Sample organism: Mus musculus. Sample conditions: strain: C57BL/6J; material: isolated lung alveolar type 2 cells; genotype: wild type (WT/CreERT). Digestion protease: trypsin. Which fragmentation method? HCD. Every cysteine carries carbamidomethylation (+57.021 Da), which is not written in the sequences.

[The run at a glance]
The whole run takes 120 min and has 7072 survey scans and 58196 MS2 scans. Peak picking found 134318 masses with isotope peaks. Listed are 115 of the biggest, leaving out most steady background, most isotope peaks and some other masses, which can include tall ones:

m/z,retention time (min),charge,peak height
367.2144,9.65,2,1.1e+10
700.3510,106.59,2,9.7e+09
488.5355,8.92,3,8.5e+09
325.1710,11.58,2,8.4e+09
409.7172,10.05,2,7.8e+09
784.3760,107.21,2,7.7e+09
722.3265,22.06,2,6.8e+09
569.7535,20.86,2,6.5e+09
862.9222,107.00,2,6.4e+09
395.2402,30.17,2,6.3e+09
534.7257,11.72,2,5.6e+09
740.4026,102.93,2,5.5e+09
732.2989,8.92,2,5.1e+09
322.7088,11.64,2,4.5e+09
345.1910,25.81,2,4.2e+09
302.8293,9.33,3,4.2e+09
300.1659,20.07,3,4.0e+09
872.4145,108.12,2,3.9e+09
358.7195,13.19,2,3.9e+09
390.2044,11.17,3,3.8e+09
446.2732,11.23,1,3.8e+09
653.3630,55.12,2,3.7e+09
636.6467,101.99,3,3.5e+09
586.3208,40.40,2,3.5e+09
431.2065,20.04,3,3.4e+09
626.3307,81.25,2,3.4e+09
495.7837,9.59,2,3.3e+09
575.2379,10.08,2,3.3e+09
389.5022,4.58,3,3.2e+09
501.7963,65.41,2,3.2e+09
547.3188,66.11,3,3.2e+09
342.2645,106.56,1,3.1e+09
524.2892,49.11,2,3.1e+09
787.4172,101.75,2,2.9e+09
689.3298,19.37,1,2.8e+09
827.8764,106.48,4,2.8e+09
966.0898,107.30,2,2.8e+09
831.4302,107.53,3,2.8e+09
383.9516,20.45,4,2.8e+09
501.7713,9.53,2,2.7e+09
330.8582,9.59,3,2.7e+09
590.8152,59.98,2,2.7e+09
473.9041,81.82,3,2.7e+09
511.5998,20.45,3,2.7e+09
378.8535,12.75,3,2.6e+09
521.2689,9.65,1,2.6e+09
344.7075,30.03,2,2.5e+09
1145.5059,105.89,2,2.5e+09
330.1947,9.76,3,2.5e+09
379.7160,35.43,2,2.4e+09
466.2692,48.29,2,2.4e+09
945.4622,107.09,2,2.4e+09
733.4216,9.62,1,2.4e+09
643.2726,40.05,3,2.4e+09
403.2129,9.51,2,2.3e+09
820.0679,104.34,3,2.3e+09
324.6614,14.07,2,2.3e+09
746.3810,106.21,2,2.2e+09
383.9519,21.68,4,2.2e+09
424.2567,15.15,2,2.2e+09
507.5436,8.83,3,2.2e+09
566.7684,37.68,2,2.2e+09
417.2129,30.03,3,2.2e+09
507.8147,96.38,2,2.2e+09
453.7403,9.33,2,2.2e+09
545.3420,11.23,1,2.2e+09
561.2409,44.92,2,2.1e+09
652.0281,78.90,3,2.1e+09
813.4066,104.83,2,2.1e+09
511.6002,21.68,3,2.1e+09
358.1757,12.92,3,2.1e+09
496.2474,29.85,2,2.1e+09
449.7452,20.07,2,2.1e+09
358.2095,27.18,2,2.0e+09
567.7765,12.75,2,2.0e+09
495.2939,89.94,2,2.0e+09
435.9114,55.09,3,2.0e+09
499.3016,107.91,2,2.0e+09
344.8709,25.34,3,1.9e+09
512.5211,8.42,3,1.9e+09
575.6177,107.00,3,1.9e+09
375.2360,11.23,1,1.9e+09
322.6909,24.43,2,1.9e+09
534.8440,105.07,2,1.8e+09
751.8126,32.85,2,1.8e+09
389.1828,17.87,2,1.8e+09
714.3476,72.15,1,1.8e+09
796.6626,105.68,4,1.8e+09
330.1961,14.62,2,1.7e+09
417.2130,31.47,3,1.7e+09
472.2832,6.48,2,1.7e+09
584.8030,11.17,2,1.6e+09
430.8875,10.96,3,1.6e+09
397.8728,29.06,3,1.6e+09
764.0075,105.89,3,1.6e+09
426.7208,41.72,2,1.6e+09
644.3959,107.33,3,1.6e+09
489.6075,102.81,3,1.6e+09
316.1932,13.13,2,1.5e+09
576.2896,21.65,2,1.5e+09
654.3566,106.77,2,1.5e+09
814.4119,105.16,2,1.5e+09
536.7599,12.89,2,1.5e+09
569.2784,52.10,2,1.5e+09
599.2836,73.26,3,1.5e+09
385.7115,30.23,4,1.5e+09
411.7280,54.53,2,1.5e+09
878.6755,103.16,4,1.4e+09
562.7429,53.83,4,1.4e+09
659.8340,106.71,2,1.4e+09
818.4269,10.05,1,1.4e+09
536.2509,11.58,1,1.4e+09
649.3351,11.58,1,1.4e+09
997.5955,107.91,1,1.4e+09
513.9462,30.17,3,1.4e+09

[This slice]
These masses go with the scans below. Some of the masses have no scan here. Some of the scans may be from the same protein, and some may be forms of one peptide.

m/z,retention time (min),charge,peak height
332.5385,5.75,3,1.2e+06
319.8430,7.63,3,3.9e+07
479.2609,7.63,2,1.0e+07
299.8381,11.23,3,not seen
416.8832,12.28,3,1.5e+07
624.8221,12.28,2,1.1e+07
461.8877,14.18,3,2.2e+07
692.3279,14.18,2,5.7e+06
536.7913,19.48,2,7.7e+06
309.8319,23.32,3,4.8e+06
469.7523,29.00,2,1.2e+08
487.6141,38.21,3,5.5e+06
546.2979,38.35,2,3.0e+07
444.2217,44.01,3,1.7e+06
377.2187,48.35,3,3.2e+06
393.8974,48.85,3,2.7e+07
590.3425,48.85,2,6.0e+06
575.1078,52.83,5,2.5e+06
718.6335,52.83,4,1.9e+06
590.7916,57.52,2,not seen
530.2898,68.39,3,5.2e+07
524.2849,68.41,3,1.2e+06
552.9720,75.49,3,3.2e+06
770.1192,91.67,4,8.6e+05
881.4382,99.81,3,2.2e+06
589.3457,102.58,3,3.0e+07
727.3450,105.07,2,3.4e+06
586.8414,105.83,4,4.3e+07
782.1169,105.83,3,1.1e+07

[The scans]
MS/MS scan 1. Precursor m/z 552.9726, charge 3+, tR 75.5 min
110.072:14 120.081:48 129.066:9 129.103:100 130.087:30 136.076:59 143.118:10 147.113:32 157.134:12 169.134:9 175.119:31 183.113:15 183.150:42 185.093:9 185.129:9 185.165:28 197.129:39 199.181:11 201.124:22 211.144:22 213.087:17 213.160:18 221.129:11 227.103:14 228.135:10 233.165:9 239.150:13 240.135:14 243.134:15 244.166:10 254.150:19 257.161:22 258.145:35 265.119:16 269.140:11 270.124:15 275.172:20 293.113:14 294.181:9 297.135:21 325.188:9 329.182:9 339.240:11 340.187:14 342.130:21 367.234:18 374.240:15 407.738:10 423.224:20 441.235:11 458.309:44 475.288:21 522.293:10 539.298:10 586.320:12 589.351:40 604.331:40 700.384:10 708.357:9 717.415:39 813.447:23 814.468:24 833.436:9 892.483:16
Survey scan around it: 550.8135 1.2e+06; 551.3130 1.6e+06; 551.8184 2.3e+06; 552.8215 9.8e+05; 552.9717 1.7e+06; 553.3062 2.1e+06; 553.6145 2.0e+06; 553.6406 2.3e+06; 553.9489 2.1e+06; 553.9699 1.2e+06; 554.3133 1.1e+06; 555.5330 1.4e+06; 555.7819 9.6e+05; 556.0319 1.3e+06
What it could be:
  QWKIEGTPLETVQK | near certain
Protein: NADH dehydrogenase [ubiquinone] 1 beta subcomplex subunit 3 (Ndufb3, Q9CQZ6)
What each peak is: 129.10 y1-H2O; 130.09 y1-NH3; 147.11 y1; 257.16 y2-H2O; 258.15 y2-NH3; 275.17 y2; 297.14 b2-H2O; 329.18 internal TVQ; 340.19 internal PLE; 374.24 y3; 407.74 y7^2+; 441.24 internal TPLE; 475.29 y4; 539.30 b4-NH3; 586.32 y5-H2O; 604.33 y5; 700.38 y6-NH3; 717.42 y6; 814.47 y7

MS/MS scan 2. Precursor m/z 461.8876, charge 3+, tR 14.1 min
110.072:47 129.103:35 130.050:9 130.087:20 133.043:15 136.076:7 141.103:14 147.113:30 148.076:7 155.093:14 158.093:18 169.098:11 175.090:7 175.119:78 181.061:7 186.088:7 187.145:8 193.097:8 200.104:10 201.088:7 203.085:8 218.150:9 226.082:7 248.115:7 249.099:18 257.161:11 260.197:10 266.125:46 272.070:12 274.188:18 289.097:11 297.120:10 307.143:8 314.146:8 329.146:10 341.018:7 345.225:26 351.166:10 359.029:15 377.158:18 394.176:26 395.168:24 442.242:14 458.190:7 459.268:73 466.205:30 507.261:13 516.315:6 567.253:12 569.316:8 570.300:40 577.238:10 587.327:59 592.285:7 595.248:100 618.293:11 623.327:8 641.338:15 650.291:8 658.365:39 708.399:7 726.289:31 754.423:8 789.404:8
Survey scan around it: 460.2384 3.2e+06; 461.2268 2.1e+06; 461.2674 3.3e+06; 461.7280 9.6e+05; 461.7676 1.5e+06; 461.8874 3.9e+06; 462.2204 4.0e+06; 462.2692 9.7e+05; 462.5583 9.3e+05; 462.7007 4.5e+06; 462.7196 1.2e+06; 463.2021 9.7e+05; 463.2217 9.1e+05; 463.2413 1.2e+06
What it could be:
  HQEAEMAQNAVR | near certain
Protein: Catenin beta-1 (Ctnnb1, Q02248)
What each peak is: 110.07 Imm-H; 158.09 y1-NH3; 175.09 internal MA-CO; 175.12 y1; 186.09 internal NA; 200.10 internal AQ; 201.09 internal EA; 203.09 internal MA; 248.12 b2-H2O; 249.10 b2-NH3; 257.16 y2-NH3; 266.13 b2; 274.19 y2; 314.15 internal AQN; 329.15 internal QEA; 345.23 y3; 377.16 b3-H2O; 395.17 b3; 442.24 y4-NH3; 458.19 internal QEAE; 459.27 y4; 466.21 b4; 567.25 a5; 570.30 y5-NH3; 577.24 b5-H2O; 587.33 y5; 595.25 b5; 641.34 y6-NH3; 658.37 y6; 726.29 b6; 789.40 y7

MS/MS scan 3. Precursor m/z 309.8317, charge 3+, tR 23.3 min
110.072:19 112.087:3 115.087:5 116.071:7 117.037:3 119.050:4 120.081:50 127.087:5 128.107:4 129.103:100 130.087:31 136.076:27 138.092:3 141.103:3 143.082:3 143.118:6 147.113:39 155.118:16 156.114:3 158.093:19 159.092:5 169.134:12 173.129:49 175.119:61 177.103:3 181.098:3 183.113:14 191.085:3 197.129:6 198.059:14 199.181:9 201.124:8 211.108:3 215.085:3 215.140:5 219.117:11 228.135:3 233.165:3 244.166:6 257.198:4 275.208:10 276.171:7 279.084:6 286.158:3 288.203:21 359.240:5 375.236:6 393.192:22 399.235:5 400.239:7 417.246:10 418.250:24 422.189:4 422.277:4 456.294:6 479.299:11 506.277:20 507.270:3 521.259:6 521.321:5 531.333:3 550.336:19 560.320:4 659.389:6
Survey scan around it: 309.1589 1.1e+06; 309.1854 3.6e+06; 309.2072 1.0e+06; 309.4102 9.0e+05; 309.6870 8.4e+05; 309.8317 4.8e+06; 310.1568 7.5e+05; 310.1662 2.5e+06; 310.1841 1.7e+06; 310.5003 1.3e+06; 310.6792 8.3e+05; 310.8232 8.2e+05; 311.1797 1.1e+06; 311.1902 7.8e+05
What it could be:
  M(ox)MVAGFKK | toss-up
  MM(ox)VAGFKK | toss-up
Same sequence; the site is what is uncertain.
Protein: Heterogeneous nuclear ribonucleoprotein U (Hnrnpu, Q8VEK3)
What each peak is (first sequence): 120.08 Imm-F; 129.10 y1-H2O; 130.09 y1-NH3; 147.11 y1; 215.09 b2-CH4SO; 228.14 internal VAG; 257.20 y2-H2O; 275.21 y2; 279.08 b2; 422.28 y3; 479.30 y4; 550.34 y5

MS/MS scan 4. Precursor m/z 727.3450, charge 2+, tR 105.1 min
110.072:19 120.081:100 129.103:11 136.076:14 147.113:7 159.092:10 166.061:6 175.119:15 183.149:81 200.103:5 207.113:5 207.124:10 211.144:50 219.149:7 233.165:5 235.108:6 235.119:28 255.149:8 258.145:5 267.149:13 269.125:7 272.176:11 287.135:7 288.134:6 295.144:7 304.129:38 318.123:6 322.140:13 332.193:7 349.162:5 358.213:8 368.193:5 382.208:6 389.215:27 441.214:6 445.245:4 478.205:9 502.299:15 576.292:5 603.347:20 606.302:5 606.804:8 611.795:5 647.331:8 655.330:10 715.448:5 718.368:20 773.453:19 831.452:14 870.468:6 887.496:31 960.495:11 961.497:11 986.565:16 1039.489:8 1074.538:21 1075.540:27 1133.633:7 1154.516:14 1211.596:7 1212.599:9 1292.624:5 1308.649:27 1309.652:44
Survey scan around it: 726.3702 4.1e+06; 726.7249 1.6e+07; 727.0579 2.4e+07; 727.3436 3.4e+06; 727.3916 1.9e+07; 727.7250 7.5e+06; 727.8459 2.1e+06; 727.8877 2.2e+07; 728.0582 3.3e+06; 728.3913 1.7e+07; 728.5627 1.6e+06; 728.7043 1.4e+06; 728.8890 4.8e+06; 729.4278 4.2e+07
What it could be:
  WIDGCLEELYR | very likely
Protein: Protein phosphatase 1 regulatory subunit 14A (Ppp1r14a, Q91VC7)
What each peak is: 136.08 Imm-Y; 159.09 Imm-W; 175.12 y1; 272.18 a2; 1039.49 y8; 1154.52 y9
Probably mixed in: SSFFVNGLTLGGQK (2+), giving 147.11 y1; 322.14 b3; 332.19 y3; 389.22 y4; 502.30 y5; 603.35 y6; 773.45 y8; 887.50 y9; 986.57 y10; 1133.63 y11

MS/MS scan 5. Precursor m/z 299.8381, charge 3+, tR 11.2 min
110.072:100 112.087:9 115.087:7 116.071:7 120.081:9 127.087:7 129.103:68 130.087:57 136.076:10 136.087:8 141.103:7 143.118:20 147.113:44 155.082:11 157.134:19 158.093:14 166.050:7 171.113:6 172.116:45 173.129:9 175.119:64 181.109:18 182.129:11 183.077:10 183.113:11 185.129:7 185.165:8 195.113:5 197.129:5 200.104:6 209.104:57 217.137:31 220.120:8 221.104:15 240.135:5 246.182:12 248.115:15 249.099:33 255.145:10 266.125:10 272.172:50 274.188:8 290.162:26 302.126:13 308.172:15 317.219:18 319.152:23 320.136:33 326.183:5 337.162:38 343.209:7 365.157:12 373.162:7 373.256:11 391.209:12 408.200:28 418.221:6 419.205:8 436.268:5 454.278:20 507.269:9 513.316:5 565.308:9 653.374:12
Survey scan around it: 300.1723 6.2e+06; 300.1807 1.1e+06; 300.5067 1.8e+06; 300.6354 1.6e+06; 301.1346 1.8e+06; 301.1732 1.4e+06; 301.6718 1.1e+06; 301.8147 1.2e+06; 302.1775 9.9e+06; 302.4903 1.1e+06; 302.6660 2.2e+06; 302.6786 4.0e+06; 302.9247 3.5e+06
What it could be:
  MLAQHAVK | near certain
Protein: Dolichyl-diphosphooligosaccharide--protein glycosyltransferase subunit 2 (Rpn2, Q9DBG6)
What each peak is: 110.07 Imm-H; 129.10 y1-H2O; 130.09 y1-NH3; 147.11 y1; 217.14 a2; 246.18 y2; 308.17 internal HAV; 317.22 y3; 337.16 internal AQH; 408.20 internal AQHA; 436.27 y4-H2O; 454.28 y4; 565.31 y5-NH3; 653.37 y6

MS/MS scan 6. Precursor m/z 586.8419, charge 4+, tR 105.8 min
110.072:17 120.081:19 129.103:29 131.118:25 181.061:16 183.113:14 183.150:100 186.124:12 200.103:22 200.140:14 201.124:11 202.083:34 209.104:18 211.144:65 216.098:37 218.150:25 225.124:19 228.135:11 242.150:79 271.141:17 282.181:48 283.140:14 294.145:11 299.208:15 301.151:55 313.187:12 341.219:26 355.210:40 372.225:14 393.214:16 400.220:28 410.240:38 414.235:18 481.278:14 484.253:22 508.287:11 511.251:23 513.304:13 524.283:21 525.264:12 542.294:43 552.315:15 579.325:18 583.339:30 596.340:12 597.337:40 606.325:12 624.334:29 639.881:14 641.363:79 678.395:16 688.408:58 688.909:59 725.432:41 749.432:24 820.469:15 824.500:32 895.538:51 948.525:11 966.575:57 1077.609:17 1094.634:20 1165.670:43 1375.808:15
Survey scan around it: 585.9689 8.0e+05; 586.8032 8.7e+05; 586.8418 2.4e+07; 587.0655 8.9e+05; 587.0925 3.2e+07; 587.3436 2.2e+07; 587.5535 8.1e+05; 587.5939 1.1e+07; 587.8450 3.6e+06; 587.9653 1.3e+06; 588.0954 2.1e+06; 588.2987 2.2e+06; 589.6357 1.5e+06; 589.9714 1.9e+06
What it could be:
  LQVSNVLSQPLAQAAVKLEHAK | near certain
Protein: Dolichyl-diphosphooligosaccharide--protein glycosyltransferase subunit 2 (Rpn2, Q9DBG6)
What each peak is: 110.07 Imm-H; 129.10 y1-H2O; 183.15 internal PL-CO; 200.10 internal AQ; 200.14 y2-H2O; 201.12 y2-NH3; 202.08 internal SN; 209.10 internal HA; 211.14 internal PL; 216.10 internal SQ; 218.15 y2; 225.12 b2-NH3; 228.14 internal QV; 242.15 b2; 271.14 internal AQA; 282.18 internal PLA; 283.14 internal VSN-H2O; 299.21 internal AVK; 301.15 internal VSN; 313.19 internal LAQ; 341.22 b3; 355.21 y3; 400.22 internal VSNV; 410.24 b4-H2O; 414.24 internal SNVL; 481.28 internal PLAQA; 484.25 y4; 508.29 internal KLEH; 524.28 b5-H2O; 525.26 b5-NH3; 542.29 b5; 552.32 internal PLAQAA; 579.33 y5-H2O; 583.34 y11^2+; 597.34 y5; 624.33 b6-NH3; 639.88 y12^2+; 641.36 b6; 688.41 y13^2+; 688.91 y13^2+ 13C; 725.43 y6; 824.50 y7; 895.54 y8; 966.58 y9; 1077.61 y10-NH3; 1094.63 y10; 1165.67 y11; 1375.81 y13

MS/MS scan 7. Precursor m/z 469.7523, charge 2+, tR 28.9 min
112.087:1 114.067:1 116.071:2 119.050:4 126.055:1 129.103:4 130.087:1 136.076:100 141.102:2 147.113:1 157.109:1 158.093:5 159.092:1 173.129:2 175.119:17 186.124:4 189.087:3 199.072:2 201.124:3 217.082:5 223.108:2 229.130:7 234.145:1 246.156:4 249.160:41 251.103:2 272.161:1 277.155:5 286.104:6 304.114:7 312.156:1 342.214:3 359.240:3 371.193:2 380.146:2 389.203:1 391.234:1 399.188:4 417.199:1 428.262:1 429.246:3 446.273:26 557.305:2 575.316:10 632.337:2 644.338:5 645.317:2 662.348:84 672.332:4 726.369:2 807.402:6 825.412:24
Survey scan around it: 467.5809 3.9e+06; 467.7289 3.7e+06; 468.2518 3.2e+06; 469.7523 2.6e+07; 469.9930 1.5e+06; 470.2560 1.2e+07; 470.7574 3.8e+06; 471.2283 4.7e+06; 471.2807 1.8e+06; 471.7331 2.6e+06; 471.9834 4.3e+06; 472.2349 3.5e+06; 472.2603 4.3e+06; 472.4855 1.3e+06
What it could be:
  LYSESLAR | near certain
Protein: Rab GDP dissociation inhibitor beta (Gdi2, Q61598) (or a close relative)
What each peak is: 112.09 Imm-R-NH3; 136.08 Imm-Y; 157.11 y1-H2O; 158.09 y1-NH3; 173.13 internal SL-CO; 175.12 y1; 189.09 internal SE-CO; 199.07 internal SE-H2O; 201.12 internal SL; 217.08 internal SE; 223.11 internal YS-CO; 229.13 y2-NH3; 246.16 y2; 249.16 a2; 251.10 internal YS; 272.16 internal SLA; 277.16 b2; 286.10 internal SES-H2O; 304.11 internal SES; 342.21 y3-NH3; 359.24 y3; 380.15 internal YSE; 417.20 internal SESL; 428.26 y4-H2O; 429.25 y4-NH3; 446.27 y4; 557.31 y5-H2O; 575.32 y5; 644.34 y6-H2O; 645.32 y6-NH3; 662.35 y6; 807.40 y7-H2O; 825.41 y7

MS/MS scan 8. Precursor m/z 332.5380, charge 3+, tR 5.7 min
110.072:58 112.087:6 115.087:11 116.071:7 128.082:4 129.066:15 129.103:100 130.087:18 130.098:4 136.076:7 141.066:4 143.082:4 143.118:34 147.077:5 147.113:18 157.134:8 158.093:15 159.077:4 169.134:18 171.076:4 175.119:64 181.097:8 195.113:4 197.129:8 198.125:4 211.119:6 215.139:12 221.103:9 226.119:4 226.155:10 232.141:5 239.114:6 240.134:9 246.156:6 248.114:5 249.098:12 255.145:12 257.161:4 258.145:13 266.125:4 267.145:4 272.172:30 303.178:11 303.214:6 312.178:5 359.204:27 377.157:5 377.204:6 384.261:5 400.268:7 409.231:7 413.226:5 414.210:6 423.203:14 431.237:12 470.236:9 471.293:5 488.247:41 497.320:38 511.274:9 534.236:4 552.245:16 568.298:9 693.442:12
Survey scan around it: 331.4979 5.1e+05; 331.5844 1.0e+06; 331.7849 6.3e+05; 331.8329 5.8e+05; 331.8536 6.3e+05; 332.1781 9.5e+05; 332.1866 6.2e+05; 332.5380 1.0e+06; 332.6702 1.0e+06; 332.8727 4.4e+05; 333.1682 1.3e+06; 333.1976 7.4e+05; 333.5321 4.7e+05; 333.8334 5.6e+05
What it could be:
  SSKPVPKPR | near certain
Protein: Ankyrin repeat and SAM domain-containing protein 1A (Anks1a, P59672)
What each peak is: 112.09 Imm-R-NH3; 143.08 b3-H2O^2+; 147.08 a2; 158.09 y1-NH3; 175.12 y1; 255.15 y2-NH3; 272.17 y2; 400.27 y3; 497.32 y4; 693.44 y6

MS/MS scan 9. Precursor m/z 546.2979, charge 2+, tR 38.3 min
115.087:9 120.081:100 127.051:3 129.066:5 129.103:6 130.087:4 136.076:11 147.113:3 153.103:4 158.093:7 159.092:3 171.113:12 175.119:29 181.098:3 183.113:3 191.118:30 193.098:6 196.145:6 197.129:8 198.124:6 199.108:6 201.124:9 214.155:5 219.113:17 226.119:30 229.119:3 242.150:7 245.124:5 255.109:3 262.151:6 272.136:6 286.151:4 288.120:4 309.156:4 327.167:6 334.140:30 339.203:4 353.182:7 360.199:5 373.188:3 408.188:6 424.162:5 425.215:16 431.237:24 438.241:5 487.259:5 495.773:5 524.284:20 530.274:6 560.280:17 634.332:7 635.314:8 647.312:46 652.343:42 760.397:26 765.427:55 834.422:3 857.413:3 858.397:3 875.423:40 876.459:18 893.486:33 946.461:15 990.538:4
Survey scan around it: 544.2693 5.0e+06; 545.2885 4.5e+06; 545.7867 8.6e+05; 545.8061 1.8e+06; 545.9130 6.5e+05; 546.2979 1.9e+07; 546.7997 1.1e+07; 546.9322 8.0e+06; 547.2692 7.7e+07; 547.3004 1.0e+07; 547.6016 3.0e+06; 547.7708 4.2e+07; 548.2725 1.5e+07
What it could be:
  TPQIQVYSR | near certain
Protein: Beta-2-microglobulin (B2m, P01887)
What each peak is: 136.08 Imm-Y; 158.09 y1-NH3; 171.11 a2; 175.12 y1; 181.10 b2-H2O; 199.11 b2; 245.12 y2-NH3; 262.15 y2; 309.16 b3-H2O; 327.17 b3; 339.20 internal PQI; 408.19 y3-NH3; 425.22 y3; 438.24 y7-H2O^2+; 487.26 y8-NH3^2+; 495.77 y8^2+; 524.28 y4; 634.33 y5-H2O; 635.31 y5-NH3; 652.34 y5; 765.43 y6; 876.46 y7-NH3; 893.49 y7; 990.54 y8
Probably mixed in: FADLSEAANR (2+), giving 219.11 b2; 334.14 b3; 360.20 y3; 431.24 y4; 560.28 y5; 647.31 y6; 760.40 y7; 875.42 y8; 946.46 y9

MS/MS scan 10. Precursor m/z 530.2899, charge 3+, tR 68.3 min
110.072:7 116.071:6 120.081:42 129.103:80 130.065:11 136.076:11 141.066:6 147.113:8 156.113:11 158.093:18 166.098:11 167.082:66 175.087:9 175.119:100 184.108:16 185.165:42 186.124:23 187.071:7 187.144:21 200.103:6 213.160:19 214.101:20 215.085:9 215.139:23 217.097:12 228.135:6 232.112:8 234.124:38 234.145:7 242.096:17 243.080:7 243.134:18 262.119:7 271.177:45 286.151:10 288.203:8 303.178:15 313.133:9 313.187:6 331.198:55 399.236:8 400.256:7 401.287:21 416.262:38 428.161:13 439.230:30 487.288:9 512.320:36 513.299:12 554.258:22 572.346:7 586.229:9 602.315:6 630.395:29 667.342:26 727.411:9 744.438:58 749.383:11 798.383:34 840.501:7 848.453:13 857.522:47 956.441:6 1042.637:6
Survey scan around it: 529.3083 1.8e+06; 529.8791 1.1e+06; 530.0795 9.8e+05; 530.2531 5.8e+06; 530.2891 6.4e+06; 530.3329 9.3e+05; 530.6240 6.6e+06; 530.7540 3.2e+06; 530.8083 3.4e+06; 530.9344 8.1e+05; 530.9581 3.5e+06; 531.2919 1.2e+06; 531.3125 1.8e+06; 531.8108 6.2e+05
What it could be:
  QMADTGKLNTLLQR | near certain
Protein: Heterogeneous nuclear ribonucleoprotein U (Hnrnpu, Q8VEK3)
What each peak is: 158.09 y1-NH3; 175.12 y1; 232.11 a2; 242.10 b2-H2O; 243.08 b2-NH3; 286.15 y2-NH3; 303.18 y2; 313.13 b3-H2O; 399.24 y3-NH3; 400.26 internal TGKL; 416.26 y3; 428.16 b4-H2O; 512.32 y4-NH3; 572.35 y10^2+; 586.23 b6-H2O; 630.40 y5; 727.41 y6-NH3; 744.44 y6; 840.50 y7-NH3; 857.52 y7; 1042.64 y9
Probably mixed in: NFMIDTYR (2+), giving 262.12 b2; 439.23 y3; 554.26 y4; 667.34 y5; 798.38 y6

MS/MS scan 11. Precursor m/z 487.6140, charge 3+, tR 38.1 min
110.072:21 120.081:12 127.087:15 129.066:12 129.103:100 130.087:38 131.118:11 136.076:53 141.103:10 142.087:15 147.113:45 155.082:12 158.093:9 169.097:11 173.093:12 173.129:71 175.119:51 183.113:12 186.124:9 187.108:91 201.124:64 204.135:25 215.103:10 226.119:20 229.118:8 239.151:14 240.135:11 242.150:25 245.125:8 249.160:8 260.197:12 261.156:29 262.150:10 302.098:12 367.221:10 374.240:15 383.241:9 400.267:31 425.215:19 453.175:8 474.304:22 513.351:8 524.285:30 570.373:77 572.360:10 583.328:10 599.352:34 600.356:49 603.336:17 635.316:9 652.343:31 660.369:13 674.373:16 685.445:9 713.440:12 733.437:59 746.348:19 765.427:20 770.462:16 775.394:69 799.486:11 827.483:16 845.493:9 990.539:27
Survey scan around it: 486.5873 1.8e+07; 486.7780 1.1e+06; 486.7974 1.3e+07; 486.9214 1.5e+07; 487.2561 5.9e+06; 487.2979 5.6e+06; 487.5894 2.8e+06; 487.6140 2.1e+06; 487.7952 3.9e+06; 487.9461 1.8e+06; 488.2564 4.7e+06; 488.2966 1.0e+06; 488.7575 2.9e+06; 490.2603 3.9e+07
Compared with scan 9, this peptide measures about 369.24 Da heavier. Recurring here: scan 9's y1, y2, y3, y4, y5, y6 and y8.
What it could be:
  IQKTPQIQVYSR | near certain
Protein: Beta-2-microglobulin (B2m, P01887)
What each peak is: 136.08 Imm-Y; 158.09 y1-NH3; 175.12 y1; 242.15 b2; 245.13 y2-NH3; 262.15 y2; 425.22 y3; 524.29 y4; 635.32 y5-NH3; 652.34 y5; 674.37 y11^2+; 765.43 y6; 990.54 y8

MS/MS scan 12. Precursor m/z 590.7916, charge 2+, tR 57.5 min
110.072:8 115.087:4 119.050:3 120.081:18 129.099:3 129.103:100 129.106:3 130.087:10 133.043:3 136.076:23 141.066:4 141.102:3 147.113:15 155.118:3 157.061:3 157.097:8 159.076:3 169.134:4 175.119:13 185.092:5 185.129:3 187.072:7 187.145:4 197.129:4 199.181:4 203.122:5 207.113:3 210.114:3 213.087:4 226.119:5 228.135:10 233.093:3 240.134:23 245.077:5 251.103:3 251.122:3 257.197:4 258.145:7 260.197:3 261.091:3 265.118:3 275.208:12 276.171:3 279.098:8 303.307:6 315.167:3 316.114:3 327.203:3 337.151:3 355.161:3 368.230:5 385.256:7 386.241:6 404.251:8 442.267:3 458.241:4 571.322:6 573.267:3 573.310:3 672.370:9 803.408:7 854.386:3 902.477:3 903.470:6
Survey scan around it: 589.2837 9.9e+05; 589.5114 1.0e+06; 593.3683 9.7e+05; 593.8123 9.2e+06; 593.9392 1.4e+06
What it could be:
  YDVMTGEPIR | near certain
Protein: Long-chain fatty acid transport protein 3 (Slc27a3, O88561)
What each peak is: 136.08 Imm-Y; 175.12 y1; 251.10 a2; 261.09 b2-H2O; 279.10 b2; 368.23 y3-NH3; 385.26 y3; 571.32 y5; 672.37 y6; 803.41 y7; 902.48 y8

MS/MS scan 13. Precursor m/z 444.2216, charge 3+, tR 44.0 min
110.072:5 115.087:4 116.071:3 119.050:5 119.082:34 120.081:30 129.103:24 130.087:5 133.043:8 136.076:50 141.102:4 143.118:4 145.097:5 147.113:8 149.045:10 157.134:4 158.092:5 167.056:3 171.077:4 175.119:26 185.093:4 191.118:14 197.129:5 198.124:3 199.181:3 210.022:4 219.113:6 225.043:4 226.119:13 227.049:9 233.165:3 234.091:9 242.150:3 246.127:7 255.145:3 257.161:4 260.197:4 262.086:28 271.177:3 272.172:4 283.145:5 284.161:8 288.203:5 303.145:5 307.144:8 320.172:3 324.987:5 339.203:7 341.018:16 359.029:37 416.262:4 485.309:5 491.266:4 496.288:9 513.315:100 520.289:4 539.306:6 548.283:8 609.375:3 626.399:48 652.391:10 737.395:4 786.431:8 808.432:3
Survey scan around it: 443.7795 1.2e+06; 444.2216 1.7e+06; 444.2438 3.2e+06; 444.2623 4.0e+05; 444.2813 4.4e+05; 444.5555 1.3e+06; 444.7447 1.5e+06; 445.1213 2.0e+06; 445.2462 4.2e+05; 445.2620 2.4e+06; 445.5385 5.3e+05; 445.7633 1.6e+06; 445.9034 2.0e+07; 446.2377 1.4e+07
What it could be:
  YRVEYEALCK | very likely
Protein: Intraflagellar transport protein 20 homolog (Ift20, Q61025)
What each peak is: 129.10 y1-H2O; 130.09 y1-NH3; 133.04 Imm-C(cam); 136.08 Imm-Y; 147.11 y1; 303.15 b2-NH3; 307.14 y2; 320.17 b2; 491.27 y4; 520.29 a4; 548.28 b4
Probably mixed in: TCLPQIR (2+), giving 175.12 y1; 262.09 b2; 288.20 y2; 416.26 y3; 513.32 y4; 626.40 y5; 786.43 y6

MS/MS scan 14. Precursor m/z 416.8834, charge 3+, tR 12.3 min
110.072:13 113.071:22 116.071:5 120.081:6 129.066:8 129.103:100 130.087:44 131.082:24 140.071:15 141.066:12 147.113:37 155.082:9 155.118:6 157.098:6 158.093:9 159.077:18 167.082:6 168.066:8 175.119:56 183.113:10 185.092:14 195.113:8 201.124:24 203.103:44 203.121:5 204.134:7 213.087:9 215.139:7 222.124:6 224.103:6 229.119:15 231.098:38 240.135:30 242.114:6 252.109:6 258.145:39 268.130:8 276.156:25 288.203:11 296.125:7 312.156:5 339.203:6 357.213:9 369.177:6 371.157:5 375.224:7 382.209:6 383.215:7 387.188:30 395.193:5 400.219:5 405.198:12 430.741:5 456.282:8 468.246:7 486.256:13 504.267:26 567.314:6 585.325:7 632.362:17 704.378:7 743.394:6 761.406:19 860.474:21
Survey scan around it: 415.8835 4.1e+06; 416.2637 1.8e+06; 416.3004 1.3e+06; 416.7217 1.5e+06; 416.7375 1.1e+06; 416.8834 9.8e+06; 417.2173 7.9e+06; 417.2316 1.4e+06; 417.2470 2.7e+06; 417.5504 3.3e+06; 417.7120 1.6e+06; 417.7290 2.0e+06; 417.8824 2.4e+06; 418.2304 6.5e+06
What it could be:
  GTTEVEKVEEK | near certain
Protein: Chromodomain-helicase-DNA-binding protein 4 (Chd4, Q6PDQ2)
What each peak is: 129.10 y1-H2O; 130.09 y1-NH3; 131.08 a2; 141.07 b2-H2O; 147.11 y1; 159.08 b2; 201.12 internal EV-CO; 203.10 y3^2+; 213.09 internal TE-H2O; 229.12 internal EV; 231.10 internal TE; 242.11 b3-H2O; 258.15 y2-H2O; 276.16 y2; 339.20 internal VEK-H2O; 357.21 internal VEK; 371.16 b4-H2O; 387.19 y3-H2O; 405.20 y3; 430.74 y7^2+; 456.28 internal VEKV; 486.26 y4-H2O; 504.27 y4; 632.36 y5; 743.39 y6-H2O; 761.41 y6; 860.47 y7

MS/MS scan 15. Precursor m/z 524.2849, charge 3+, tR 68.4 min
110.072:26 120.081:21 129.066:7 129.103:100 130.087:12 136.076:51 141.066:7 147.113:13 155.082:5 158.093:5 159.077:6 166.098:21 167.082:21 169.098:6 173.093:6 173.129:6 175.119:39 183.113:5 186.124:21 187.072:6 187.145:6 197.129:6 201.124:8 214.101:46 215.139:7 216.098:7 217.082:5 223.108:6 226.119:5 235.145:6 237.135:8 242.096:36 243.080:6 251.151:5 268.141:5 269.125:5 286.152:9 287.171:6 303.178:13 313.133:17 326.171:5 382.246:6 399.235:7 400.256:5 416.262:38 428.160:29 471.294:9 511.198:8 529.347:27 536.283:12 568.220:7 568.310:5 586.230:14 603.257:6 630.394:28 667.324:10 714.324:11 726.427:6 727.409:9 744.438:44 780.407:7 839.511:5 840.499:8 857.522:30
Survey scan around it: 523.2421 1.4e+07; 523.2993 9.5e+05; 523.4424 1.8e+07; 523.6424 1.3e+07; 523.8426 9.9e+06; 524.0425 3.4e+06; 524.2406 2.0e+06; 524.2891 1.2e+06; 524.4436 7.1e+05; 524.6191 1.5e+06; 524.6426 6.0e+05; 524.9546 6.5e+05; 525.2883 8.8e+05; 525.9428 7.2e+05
Against scan 10, this peptide measures about 18.02 Da lighter. Recurring here: that scan's y1, y2, y3, y5, y6 and y7.
What it could be:
  QMADT(-h2o)GKLNTLLQR | toss-up
  QMAD(-h2o)TGKLNTLLQR | long shot
Same sequence; the site is what is uncertain.
Protein: Heterogeneous nuclear ribonucleoprotein U (Hnrnpu, Q8VEK3)
What each peak is (first sequence): 141.07 internal T(-h2o)G; 158.09 y1-NH3; 159.08 internal AD-CO; 175.12 y1; 186.12 internal GK; 187.07 internal AD; 187.15 internal TL-CO; 197.13 internal TL-H2O; 215.14 internal TL; 216.10 internal NT; 242.10 b2-H2O; 243.08 b2-NH3; 286.15 y2-NH3; 303.18 y2; 313.13 b3-H2O; 382.25 internal T(-h2o)GKL; 399.24 y3-NH3; 416.26 y3; 428.16 b4-H2O; 511.20 b5-H2O; 529.35 y4; 568.22 b6-H2O; 586.23 b6; 630.39 y5; 714.32 b7; 726.43 y6-H2O; 727.41 y6-NH3; 744.44 y6; 839.51 y7-H2O; 840.50 y7-NH3; 857.52 y7

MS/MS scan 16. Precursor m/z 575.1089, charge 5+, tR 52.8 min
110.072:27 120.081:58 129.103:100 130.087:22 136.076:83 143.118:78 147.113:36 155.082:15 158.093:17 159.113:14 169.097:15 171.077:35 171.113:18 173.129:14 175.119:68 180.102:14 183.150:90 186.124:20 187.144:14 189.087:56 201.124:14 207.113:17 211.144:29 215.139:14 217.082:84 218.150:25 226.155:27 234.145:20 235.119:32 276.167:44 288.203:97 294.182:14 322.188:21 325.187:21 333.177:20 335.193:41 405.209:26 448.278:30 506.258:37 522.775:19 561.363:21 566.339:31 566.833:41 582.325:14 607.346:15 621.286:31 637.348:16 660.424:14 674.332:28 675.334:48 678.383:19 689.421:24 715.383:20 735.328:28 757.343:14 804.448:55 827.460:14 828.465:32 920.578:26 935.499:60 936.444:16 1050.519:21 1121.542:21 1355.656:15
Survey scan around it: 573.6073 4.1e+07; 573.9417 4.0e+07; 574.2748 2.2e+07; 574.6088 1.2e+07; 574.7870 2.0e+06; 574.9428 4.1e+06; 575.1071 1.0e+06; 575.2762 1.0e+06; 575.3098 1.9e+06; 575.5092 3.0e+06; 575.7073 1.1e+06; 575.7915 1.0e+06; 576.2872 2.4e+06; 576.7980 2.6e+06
What it could be:
  AVPLNASKQDGPLPKPHSVSLNDTETR | very likely
Protein: Vesicle-associated membrane protein-associated protein A (Vapa, Q9WV55)
What each peak is: 110.07 Imm-H; 143.12 a2; 158.09 y1-NH3; 171.11 b2; 175.12 y1; 276.17 y2; 325.19 internal PLN; 405.21 y3; 506.26 y4; 621.29 y5; 637.35 b13-H2O^2+; 735.33 y6; 1121.54 y10; 1355.66 y12

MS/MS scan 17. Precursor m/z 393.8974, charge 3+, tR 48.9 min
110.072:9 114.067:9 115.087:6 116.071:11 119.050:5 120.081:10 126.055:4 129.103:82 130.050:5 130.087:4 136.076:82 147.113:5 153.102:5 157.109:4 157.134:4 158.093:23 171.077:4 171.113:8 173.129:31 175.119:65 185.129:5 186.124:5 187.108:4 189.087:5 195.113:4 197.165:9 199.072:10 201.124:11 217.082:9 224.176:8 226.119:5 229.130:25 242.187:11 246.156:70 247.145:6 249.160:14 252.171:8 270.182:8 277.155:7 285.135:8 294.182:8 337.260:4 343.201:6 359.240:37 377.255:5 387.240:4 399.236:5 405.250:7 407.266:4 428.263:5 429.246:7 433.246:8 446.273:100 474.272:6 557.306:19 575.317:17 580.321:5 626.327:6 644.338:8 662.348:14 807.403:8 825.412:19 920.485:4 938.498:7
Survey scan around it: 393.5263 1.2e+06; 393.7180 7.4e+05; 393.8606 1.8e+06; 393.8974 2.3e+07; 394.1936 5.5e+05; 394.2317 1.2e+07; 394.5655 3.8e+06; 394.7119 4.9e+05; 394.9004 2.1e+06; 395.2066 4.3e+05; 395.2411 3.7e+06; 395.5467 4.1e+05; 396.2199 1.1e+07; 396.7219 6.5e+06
Compared with scan 7, this peptide measures about 241.18 Da heavier. The peaks in common include scan 7's y1, y2, y3, y4, y5, y6 and y7.
What it could be:
  IKLYSESLAR | near certain
Protein: Rab GDP dissociation inhibitor beta (Gdi2, Q61598) (or a close relative)
What each peak is: 136.08 Imm-Y; 157.11 y1-H2O; 157.13 internal LA-CO; 158.09 y1-NH3; 173.13 internal SL-CO; 175.12 y1; 185.13 internal LA; 189.09 internal SE-CO; 199.07 internal SE-H2O; 201.12 internal SL; 217.08 internal SE; 224.18 b2-H2O; 229.13 y2-NH3; 242.19 b2; 246.16 y2; 249.16 internal LY-CO; 277.16 internal LY; 294.18 b5-H2O^2+; 337.26 b3-H2O; 359.24 y3; 405.25 internal KLY; 428.26 y4-H2O; 429.25 y4-NH3; 446.27 y4; 557.31 y5-H2O; 575.32 y5; 644.34 y6-H2O; 662.35 y6; 807.40 y7-H2O; 825.41 y7; 920.49 y8-H2O; 938.50 y8

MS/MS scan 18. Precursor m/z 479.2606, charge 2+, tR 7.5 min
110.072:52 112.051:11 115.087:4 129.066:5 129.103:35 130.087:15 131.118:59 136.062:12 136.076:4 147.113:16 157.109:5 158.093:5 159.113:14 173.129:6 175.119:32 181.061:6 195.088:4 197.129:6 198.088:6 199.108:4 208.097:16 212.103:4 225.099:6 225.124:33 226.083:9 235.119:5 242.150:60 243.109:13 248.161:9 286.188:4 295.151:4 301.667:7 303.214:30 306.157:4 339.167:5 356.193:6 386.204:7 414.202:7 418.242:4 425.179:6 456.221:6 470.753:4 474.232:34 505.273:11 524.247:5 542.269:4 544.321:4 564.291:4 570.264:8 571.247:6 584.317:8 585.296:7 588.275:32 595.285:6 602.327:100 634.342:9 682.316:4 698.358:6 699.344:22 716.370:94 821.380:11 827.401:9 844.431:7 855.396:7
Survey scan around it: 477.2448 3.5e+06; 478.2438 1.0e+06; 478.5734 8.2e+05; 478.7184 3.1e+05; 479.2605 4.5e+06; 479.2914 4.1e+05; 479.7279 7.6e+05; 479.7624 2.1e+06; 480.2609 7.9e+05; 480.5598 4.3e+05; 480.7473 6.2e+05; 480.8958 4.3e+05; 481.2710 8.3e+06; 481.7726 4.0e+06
What it could be:
  LQNPSDRK | near certain
Protein: Vesicle-associated membrane protein-associated protein A (Vapa, Q9WV55)
What each peak is: 129.10 y1-H2O; 130.09 y1-NH3; 147.11 y1; 212.10 internal NP; 225.12 b2-NH3; 242.15 b2; 243.11 internal QN; 286.19 y2-NH3; 301.67 y5^2+; 303.21 y2; 339.17 b3-NH3; 356.19 b3; 414.20 y7-NH3^2+; 418.24 y3; 456.22 internal PSDR; 505.27 y4; 584.32 y5-H2O; 585.30 y5-NH3; 602.33 y5; 698.36 y6-H2O; 699.34 y6-NH3; 716.37 y6; 827.40 y7-NH3; 844.43 y7

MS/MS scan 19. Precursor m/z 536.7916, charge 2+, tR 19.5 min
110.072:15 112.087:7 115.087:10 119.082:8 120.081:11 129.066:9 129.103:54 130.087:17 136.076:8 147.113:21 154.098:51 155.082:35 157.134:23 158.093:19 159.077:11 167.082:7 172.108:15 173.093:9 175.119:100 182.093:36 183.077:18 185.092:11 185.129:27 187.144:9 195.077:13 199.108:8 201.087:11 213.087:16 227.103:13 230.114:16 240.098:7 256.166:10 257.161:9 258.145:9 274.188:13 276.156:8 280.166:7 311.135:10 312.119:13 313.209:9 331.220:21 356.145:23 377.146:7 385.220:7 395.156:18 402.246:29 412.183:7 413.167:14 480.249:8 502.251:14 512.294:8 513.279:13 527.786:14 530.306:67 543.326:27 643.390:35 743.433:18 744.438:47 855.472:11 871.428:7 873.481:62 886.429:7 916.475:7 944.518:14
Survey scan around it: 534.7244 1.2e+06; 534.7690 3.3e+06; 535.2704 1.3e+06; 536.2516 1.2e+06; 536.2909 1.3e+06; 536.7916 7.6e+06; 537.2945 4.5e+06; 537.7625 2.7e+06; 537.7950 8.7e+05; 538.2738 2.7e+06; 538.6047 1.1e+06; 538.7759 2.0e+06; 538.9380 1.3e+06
What it could be:
  QAETLQQVR | near certain
Protein: Rab GTPase-binding effector protein 2 (Rabep2, Q91WG2)
What each peak is: 112.09 Imm-R-NH3; 158.09 y1-NH3; 172.11 a2; 173.09 internal AE-CO; 175.12 y1; 182.09 b2-H2O; 183.08 b2-NH3; 201.09 internal AE; 257.16 y2-NH3; 274.19 y2; 311.14 b3-H2O; 312.12 b3-NH3; 385.22 y3-NH3; 402.25 y3; 412.18 b4-H2O; 413.17 b4-NH3; 512.29 y4-H2O; 513.28 y4-NH3; 527.79 precursor-H2O^2+; 530.31 y4; 643.39 y5; 744.44 y6; 855.47 y7-H2O; 873.48 y7; 944.52 y8

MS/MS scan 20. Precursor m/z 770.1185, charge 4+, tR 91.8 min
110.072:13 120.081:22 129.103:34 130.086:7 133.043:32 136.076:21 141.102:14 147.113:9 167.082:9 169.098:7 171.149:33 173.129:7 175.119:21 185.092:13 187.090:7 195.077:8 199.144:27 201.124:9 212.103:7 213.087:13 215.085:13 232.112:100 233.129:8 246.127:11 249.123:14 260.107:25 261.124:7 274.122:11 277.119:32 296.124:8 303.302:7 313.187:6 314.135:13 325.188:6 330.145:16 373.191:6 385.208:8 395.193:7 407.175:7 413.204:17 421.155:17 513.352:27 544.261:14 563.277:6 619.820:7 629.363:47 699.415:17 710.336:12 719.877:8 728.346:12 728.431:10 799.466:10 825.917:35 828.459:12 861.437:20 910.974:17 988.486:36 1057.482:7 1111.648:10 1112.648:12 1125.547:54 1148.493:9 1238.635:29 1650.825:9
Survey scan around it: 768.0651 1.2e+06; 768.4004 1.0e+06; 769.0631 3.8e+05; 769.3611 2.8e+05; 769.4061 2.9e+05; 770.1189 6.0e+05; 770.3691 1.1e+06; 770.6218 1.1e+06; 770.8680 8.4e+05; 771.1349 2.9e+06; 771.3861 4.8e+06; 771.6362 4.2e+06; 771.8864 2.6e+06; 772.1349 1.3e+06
What it could be:
  CVFEMPNENDKLNDMEPSKAVPLNASK | very likely
Protein: Vesicle-associated membrane protein-associated protein A (Vapa, Q9WV55)
What each peak is: 120.08 Imm-F; 129.10 y1-H2O; 130.09 y1-NH3; 133.04 a1; 147.11 y1; 232.11 a2; 260.11 b2; 296.12 internal EPS-H2O; 313.19 internal PSK; 314.14 internal EPS; 325.19 internal PLN; 407.18 b3; 629.36 y6; 728.43 y7; 799.47 y8; 1111.65 y11; 1112.65 y11 13C

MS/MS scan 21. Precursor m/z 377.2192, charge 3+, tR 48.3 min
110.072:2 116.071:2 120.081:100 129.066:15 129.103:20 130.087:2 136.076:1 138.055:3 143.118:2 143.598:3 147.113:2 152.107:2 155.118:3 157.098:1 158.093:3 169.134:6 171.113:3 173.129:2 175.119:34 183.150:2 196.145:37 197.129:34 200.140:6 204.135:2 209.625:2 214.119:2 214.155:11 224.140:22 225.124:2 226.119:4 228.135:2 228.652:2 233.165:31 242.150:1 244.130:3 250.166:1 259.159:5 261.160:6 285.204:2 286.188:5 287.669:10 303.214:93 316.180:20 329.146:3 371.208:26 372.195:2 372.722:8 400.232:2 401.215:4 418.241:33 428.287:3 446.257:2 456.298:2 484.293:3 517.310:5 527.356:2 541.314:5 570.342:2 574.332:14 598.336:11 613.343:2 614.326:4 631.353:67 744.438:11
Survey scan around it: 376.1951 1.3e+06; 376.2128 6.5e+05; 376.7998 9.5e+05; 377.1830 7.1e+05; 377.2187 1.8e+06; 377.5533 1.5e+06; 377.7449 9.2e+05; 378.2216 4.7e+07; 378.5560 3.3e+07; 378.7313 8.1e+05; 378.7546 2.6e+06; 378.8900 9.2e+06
What it could be:
  FLALEGNPLR | long shot
Protein: Leucine-rich repeat-containing protein 40 (Lrrc40, Q9CRC8), if the peptide is right
What each peak is: 120.08 Imm-F; 158.09 y1-NH3; 175.12 y1; 233.17 a2; 261.16 b2; 371.21 precursor-H2O^3+; 574.33 b5; 613.34 b6-H2O; 631.35 b6

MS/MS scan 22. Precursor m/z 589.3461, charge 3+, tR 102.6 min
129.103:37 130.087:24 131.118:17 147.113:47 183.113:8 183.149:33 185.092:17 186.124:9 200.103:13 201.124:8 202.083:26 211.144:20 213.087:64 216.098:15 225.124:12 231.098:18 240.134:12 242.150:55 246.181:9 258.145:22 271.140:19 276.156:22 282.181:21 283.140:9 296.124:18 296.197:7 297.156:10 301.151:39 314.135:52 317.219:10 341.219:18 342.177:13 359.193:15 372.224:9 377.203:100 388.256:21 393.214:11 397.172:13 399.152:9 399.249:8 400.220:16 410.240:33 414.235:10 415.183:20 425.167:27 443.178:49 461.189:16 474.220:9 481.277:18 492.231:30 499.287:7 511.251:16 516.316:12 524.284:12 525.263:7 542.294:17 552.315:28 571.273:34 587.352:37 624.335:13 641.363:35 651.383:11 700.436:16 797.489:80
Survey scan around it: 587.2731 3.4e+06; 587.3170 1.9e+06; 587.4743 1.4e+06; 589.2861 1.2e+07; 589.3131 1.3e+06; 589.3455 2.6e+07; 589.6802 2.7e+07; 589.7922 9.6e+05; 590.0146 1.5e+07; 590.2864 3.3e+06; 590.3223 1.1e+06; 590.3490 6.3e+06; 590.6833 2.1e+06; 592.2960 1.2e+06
Against scan 6, this peptide measures about 578.32 Da lighter. Shared peaks include scan 6's b2, b3, b5 and b6. Shifted by that mass: scan 6's y6 to 147.11 (y1 here), y7 to 246.18 (y2 here), y8 to 317.22 (y3 here), y9 to 388.26 (y4 here), y10 to 516.32 (y5 here).
What it could be:
  LQVSNVLSQPLAQAAVK | near certain
Protein: Dolichyl-diphosphooligosaccharide--protein glycosyltransferase subunit 2 (Rpn2, Q9DBG6)
What each peak is: 129.10 y1-H2O; 130.09 y1-NH3; 147.11 y1; 225.12 b2-NH3; 242.15 b2; 246.18 y2; 271.14 internal AQA; 282.18 internal PLA; 283.14 internal VSN-H2O; 301.15 internal VSN; 317.22 y3; 341.22 b3; 342.18 internal AQAA; 388.26 y4; 399.25 y8^2+; 400.22 internal VSNV; 410.24 b4-H2O; 414.24 internal SNVL; 481.28 internal PLAQA; 499.29 y5-NH3; 516.32 y5; 524.28 b5-H2O; 525.26 b5-NH3; 542.29 b5; 552.32 internal PLAQAA; 587.35 y6; 624.34 b6-NH3; 641.36 b6; 700.44 y7; 797.49 y8

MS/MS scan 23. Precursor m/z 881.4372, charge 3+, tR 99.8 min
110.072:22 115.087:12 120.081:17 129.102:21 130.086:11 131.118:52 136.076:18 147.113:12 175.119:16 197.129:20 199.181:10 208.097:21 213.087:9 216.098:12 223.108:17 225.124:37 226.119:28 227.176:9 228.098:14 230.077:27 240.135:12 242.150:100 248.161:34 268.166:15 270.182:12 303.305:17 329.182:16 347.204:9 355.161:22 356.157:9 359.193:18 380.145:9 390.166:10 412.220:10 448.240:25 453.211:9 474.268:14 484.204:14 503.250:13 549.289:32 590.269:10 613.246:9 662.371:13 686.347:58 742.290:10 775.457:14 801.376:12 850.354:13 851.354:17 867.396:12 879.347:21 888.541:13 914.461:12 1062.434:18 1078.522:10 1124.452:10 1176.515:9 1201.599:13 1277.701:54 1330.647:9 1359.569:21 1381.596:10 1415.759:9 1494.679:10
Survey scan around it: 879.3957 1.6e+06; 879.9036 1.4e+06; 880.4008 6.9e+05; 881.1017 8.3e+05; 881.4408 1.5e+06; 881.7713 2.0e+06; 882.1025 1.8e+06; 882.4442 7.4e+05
What it could be:
  IQSSAPQEEEEHPYELLLTAETK | near certain
Protein: Ankyrin repeat and SAM domain-containing protein 1A (Anks1a, P59672)
What each peak is: 110.07 Imm-H; 129.10 y1-H2O; 130.09 y1-NH3; 136.08 Imm-Y; 147.11 y1; 225.12 b2-NH3; 242.15 b2; 248.16 y2; 329.18 b3; 355.16 internal PQE; 359.19 y3-H2O; 390.17 internal PYE; 448.24 y4; 484.20 internal PQEE; 503.25 internal PYEL; 549.29 y5; 613.25 internal PQEEE; 662.37 y6; 742.29 internal PQEEEE; 775.46 y7; 888.54 y8; 1078.52 y18^2+; 1277.70 y11

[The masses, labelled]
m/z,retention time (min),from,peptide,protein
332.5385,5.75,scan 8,SSKPVPKPR,Anks1a
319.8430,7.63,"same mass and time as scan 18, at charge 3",LQNPSDRK,Vapa
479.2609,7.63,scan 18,LQNPSDRK,Vapa
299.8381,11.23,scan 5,MLAQHAVK,Rpn2
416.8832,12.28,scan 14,GTTEVEKVEEK,Chd4
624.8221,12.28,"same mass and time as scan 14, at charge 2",GTTEVEKVEEK,Chd4
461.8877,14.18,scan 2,HQEAEMAQNAVR,Ctnnb1
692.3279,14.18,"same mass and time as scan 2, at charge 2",HQEAEMAQNAVR,Ctnnb1
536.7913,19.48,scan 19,QAETLQQVR,Rabep2
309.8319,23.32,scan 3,M(ox)MVAGFKK (site uncertain),Hnrnpu
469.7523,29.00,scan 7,LYSESLAR,Gdi2 (or a close relative)
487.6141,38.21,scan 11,IQKTPQIQVYSR,B2m
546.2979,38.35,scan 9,TPQIQVYSR,B2m
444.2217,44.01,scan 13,YRVEYEALCK,Ift20
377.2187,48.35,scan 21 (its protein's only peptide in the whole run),FLALEGNPLR (only a guess),"Lrrc40, if the peptide is right (rests on one peptide)"
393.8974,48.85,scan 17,IKLYSESLAR,Gdi2 (or a close relative)
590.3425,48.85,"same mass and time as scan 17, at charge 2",IKLYSESLAR,Gdi2 (or a close relative)
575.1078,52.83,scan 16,AVPLNASKQDGPLPKPHSVSLNDTETR,Vapa
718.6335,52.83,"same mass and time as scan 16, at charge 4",AVPLNASKQDGPLPKPHSVSLNDTETR,Vapa
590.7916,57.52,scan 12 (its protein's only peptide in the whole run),YDVMTGEPIR,Slc27a3 (rests on one peptide)
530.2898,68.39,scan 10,QMADTGKLNTLLQR,Hnrnpu
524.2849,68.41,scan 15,QMADT(-h2o)GKLNTLLQR (site uncertain),Hnrnpu
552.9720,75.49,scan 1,QWKIEGTPLETVQK,Ndufb3
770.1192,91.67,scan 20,CVFEMPNENDKLNDMEPSKAVPLNASK,Vapa
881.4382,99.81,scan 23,IQSSAPQEEEEHPYELLLTAETK,Anks1a
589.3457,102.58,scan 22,LQVSNVLSQPLAQAAVK,Rpn2
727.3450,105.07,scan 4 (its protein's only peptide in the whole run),WIDGCLEELYR,Ppp1r14a (rests on one peptide)
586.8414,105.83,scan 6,LQVSNVLSQPLAQAAVKLEHAK,Rpn2
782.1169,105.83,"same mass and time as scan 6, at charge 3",LQVSNVLSQPLAQAAVKLEHAK,Rpn2

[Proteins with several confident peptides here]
- Scans 3, 10 and 15: 2 peptides of Heterogeneous nuclear ribonucleoprotein U (Hnrnpu, Q8VEK3). These scans cover residues 513-534 of its 800 residues.
- Scans 5, 6 and 22: 3 peptides of Dolichyl-diphosphooligosaccharide--protein glycosyltransferase subunit 2 (Rpn2, Q9DBG6). These scans cover residues 290-311 and 620-627 of its 631 residues.
- Scans 7 and 17: 2 peptides of Rab GDP dissociation inhibitor beta (Gdi2, Q61598). These scans cover residues 209-218 of its 445 residues. Each could also come from a close relative.
- Scans 8 and 23: 2 peptides of Ankyrin repeat and SAM domain-containing protein 1A (Anks1a, P59672). These scans cover residues 459-481 and 1102-1110 of its 1150 residues.
- Scans 9 and 11: 2 peptides of Beta-2-microglobulin (B2m, P01887). These scans cover residues 21-32 of its 119 residues.
- Scans 16, 18 and 20: 3 peptides of Vesicle-associated membrane protein-associated protein A (Vapa, Q9WV55). These scans cover residues 39-46 and 128-173 of its 249 residues.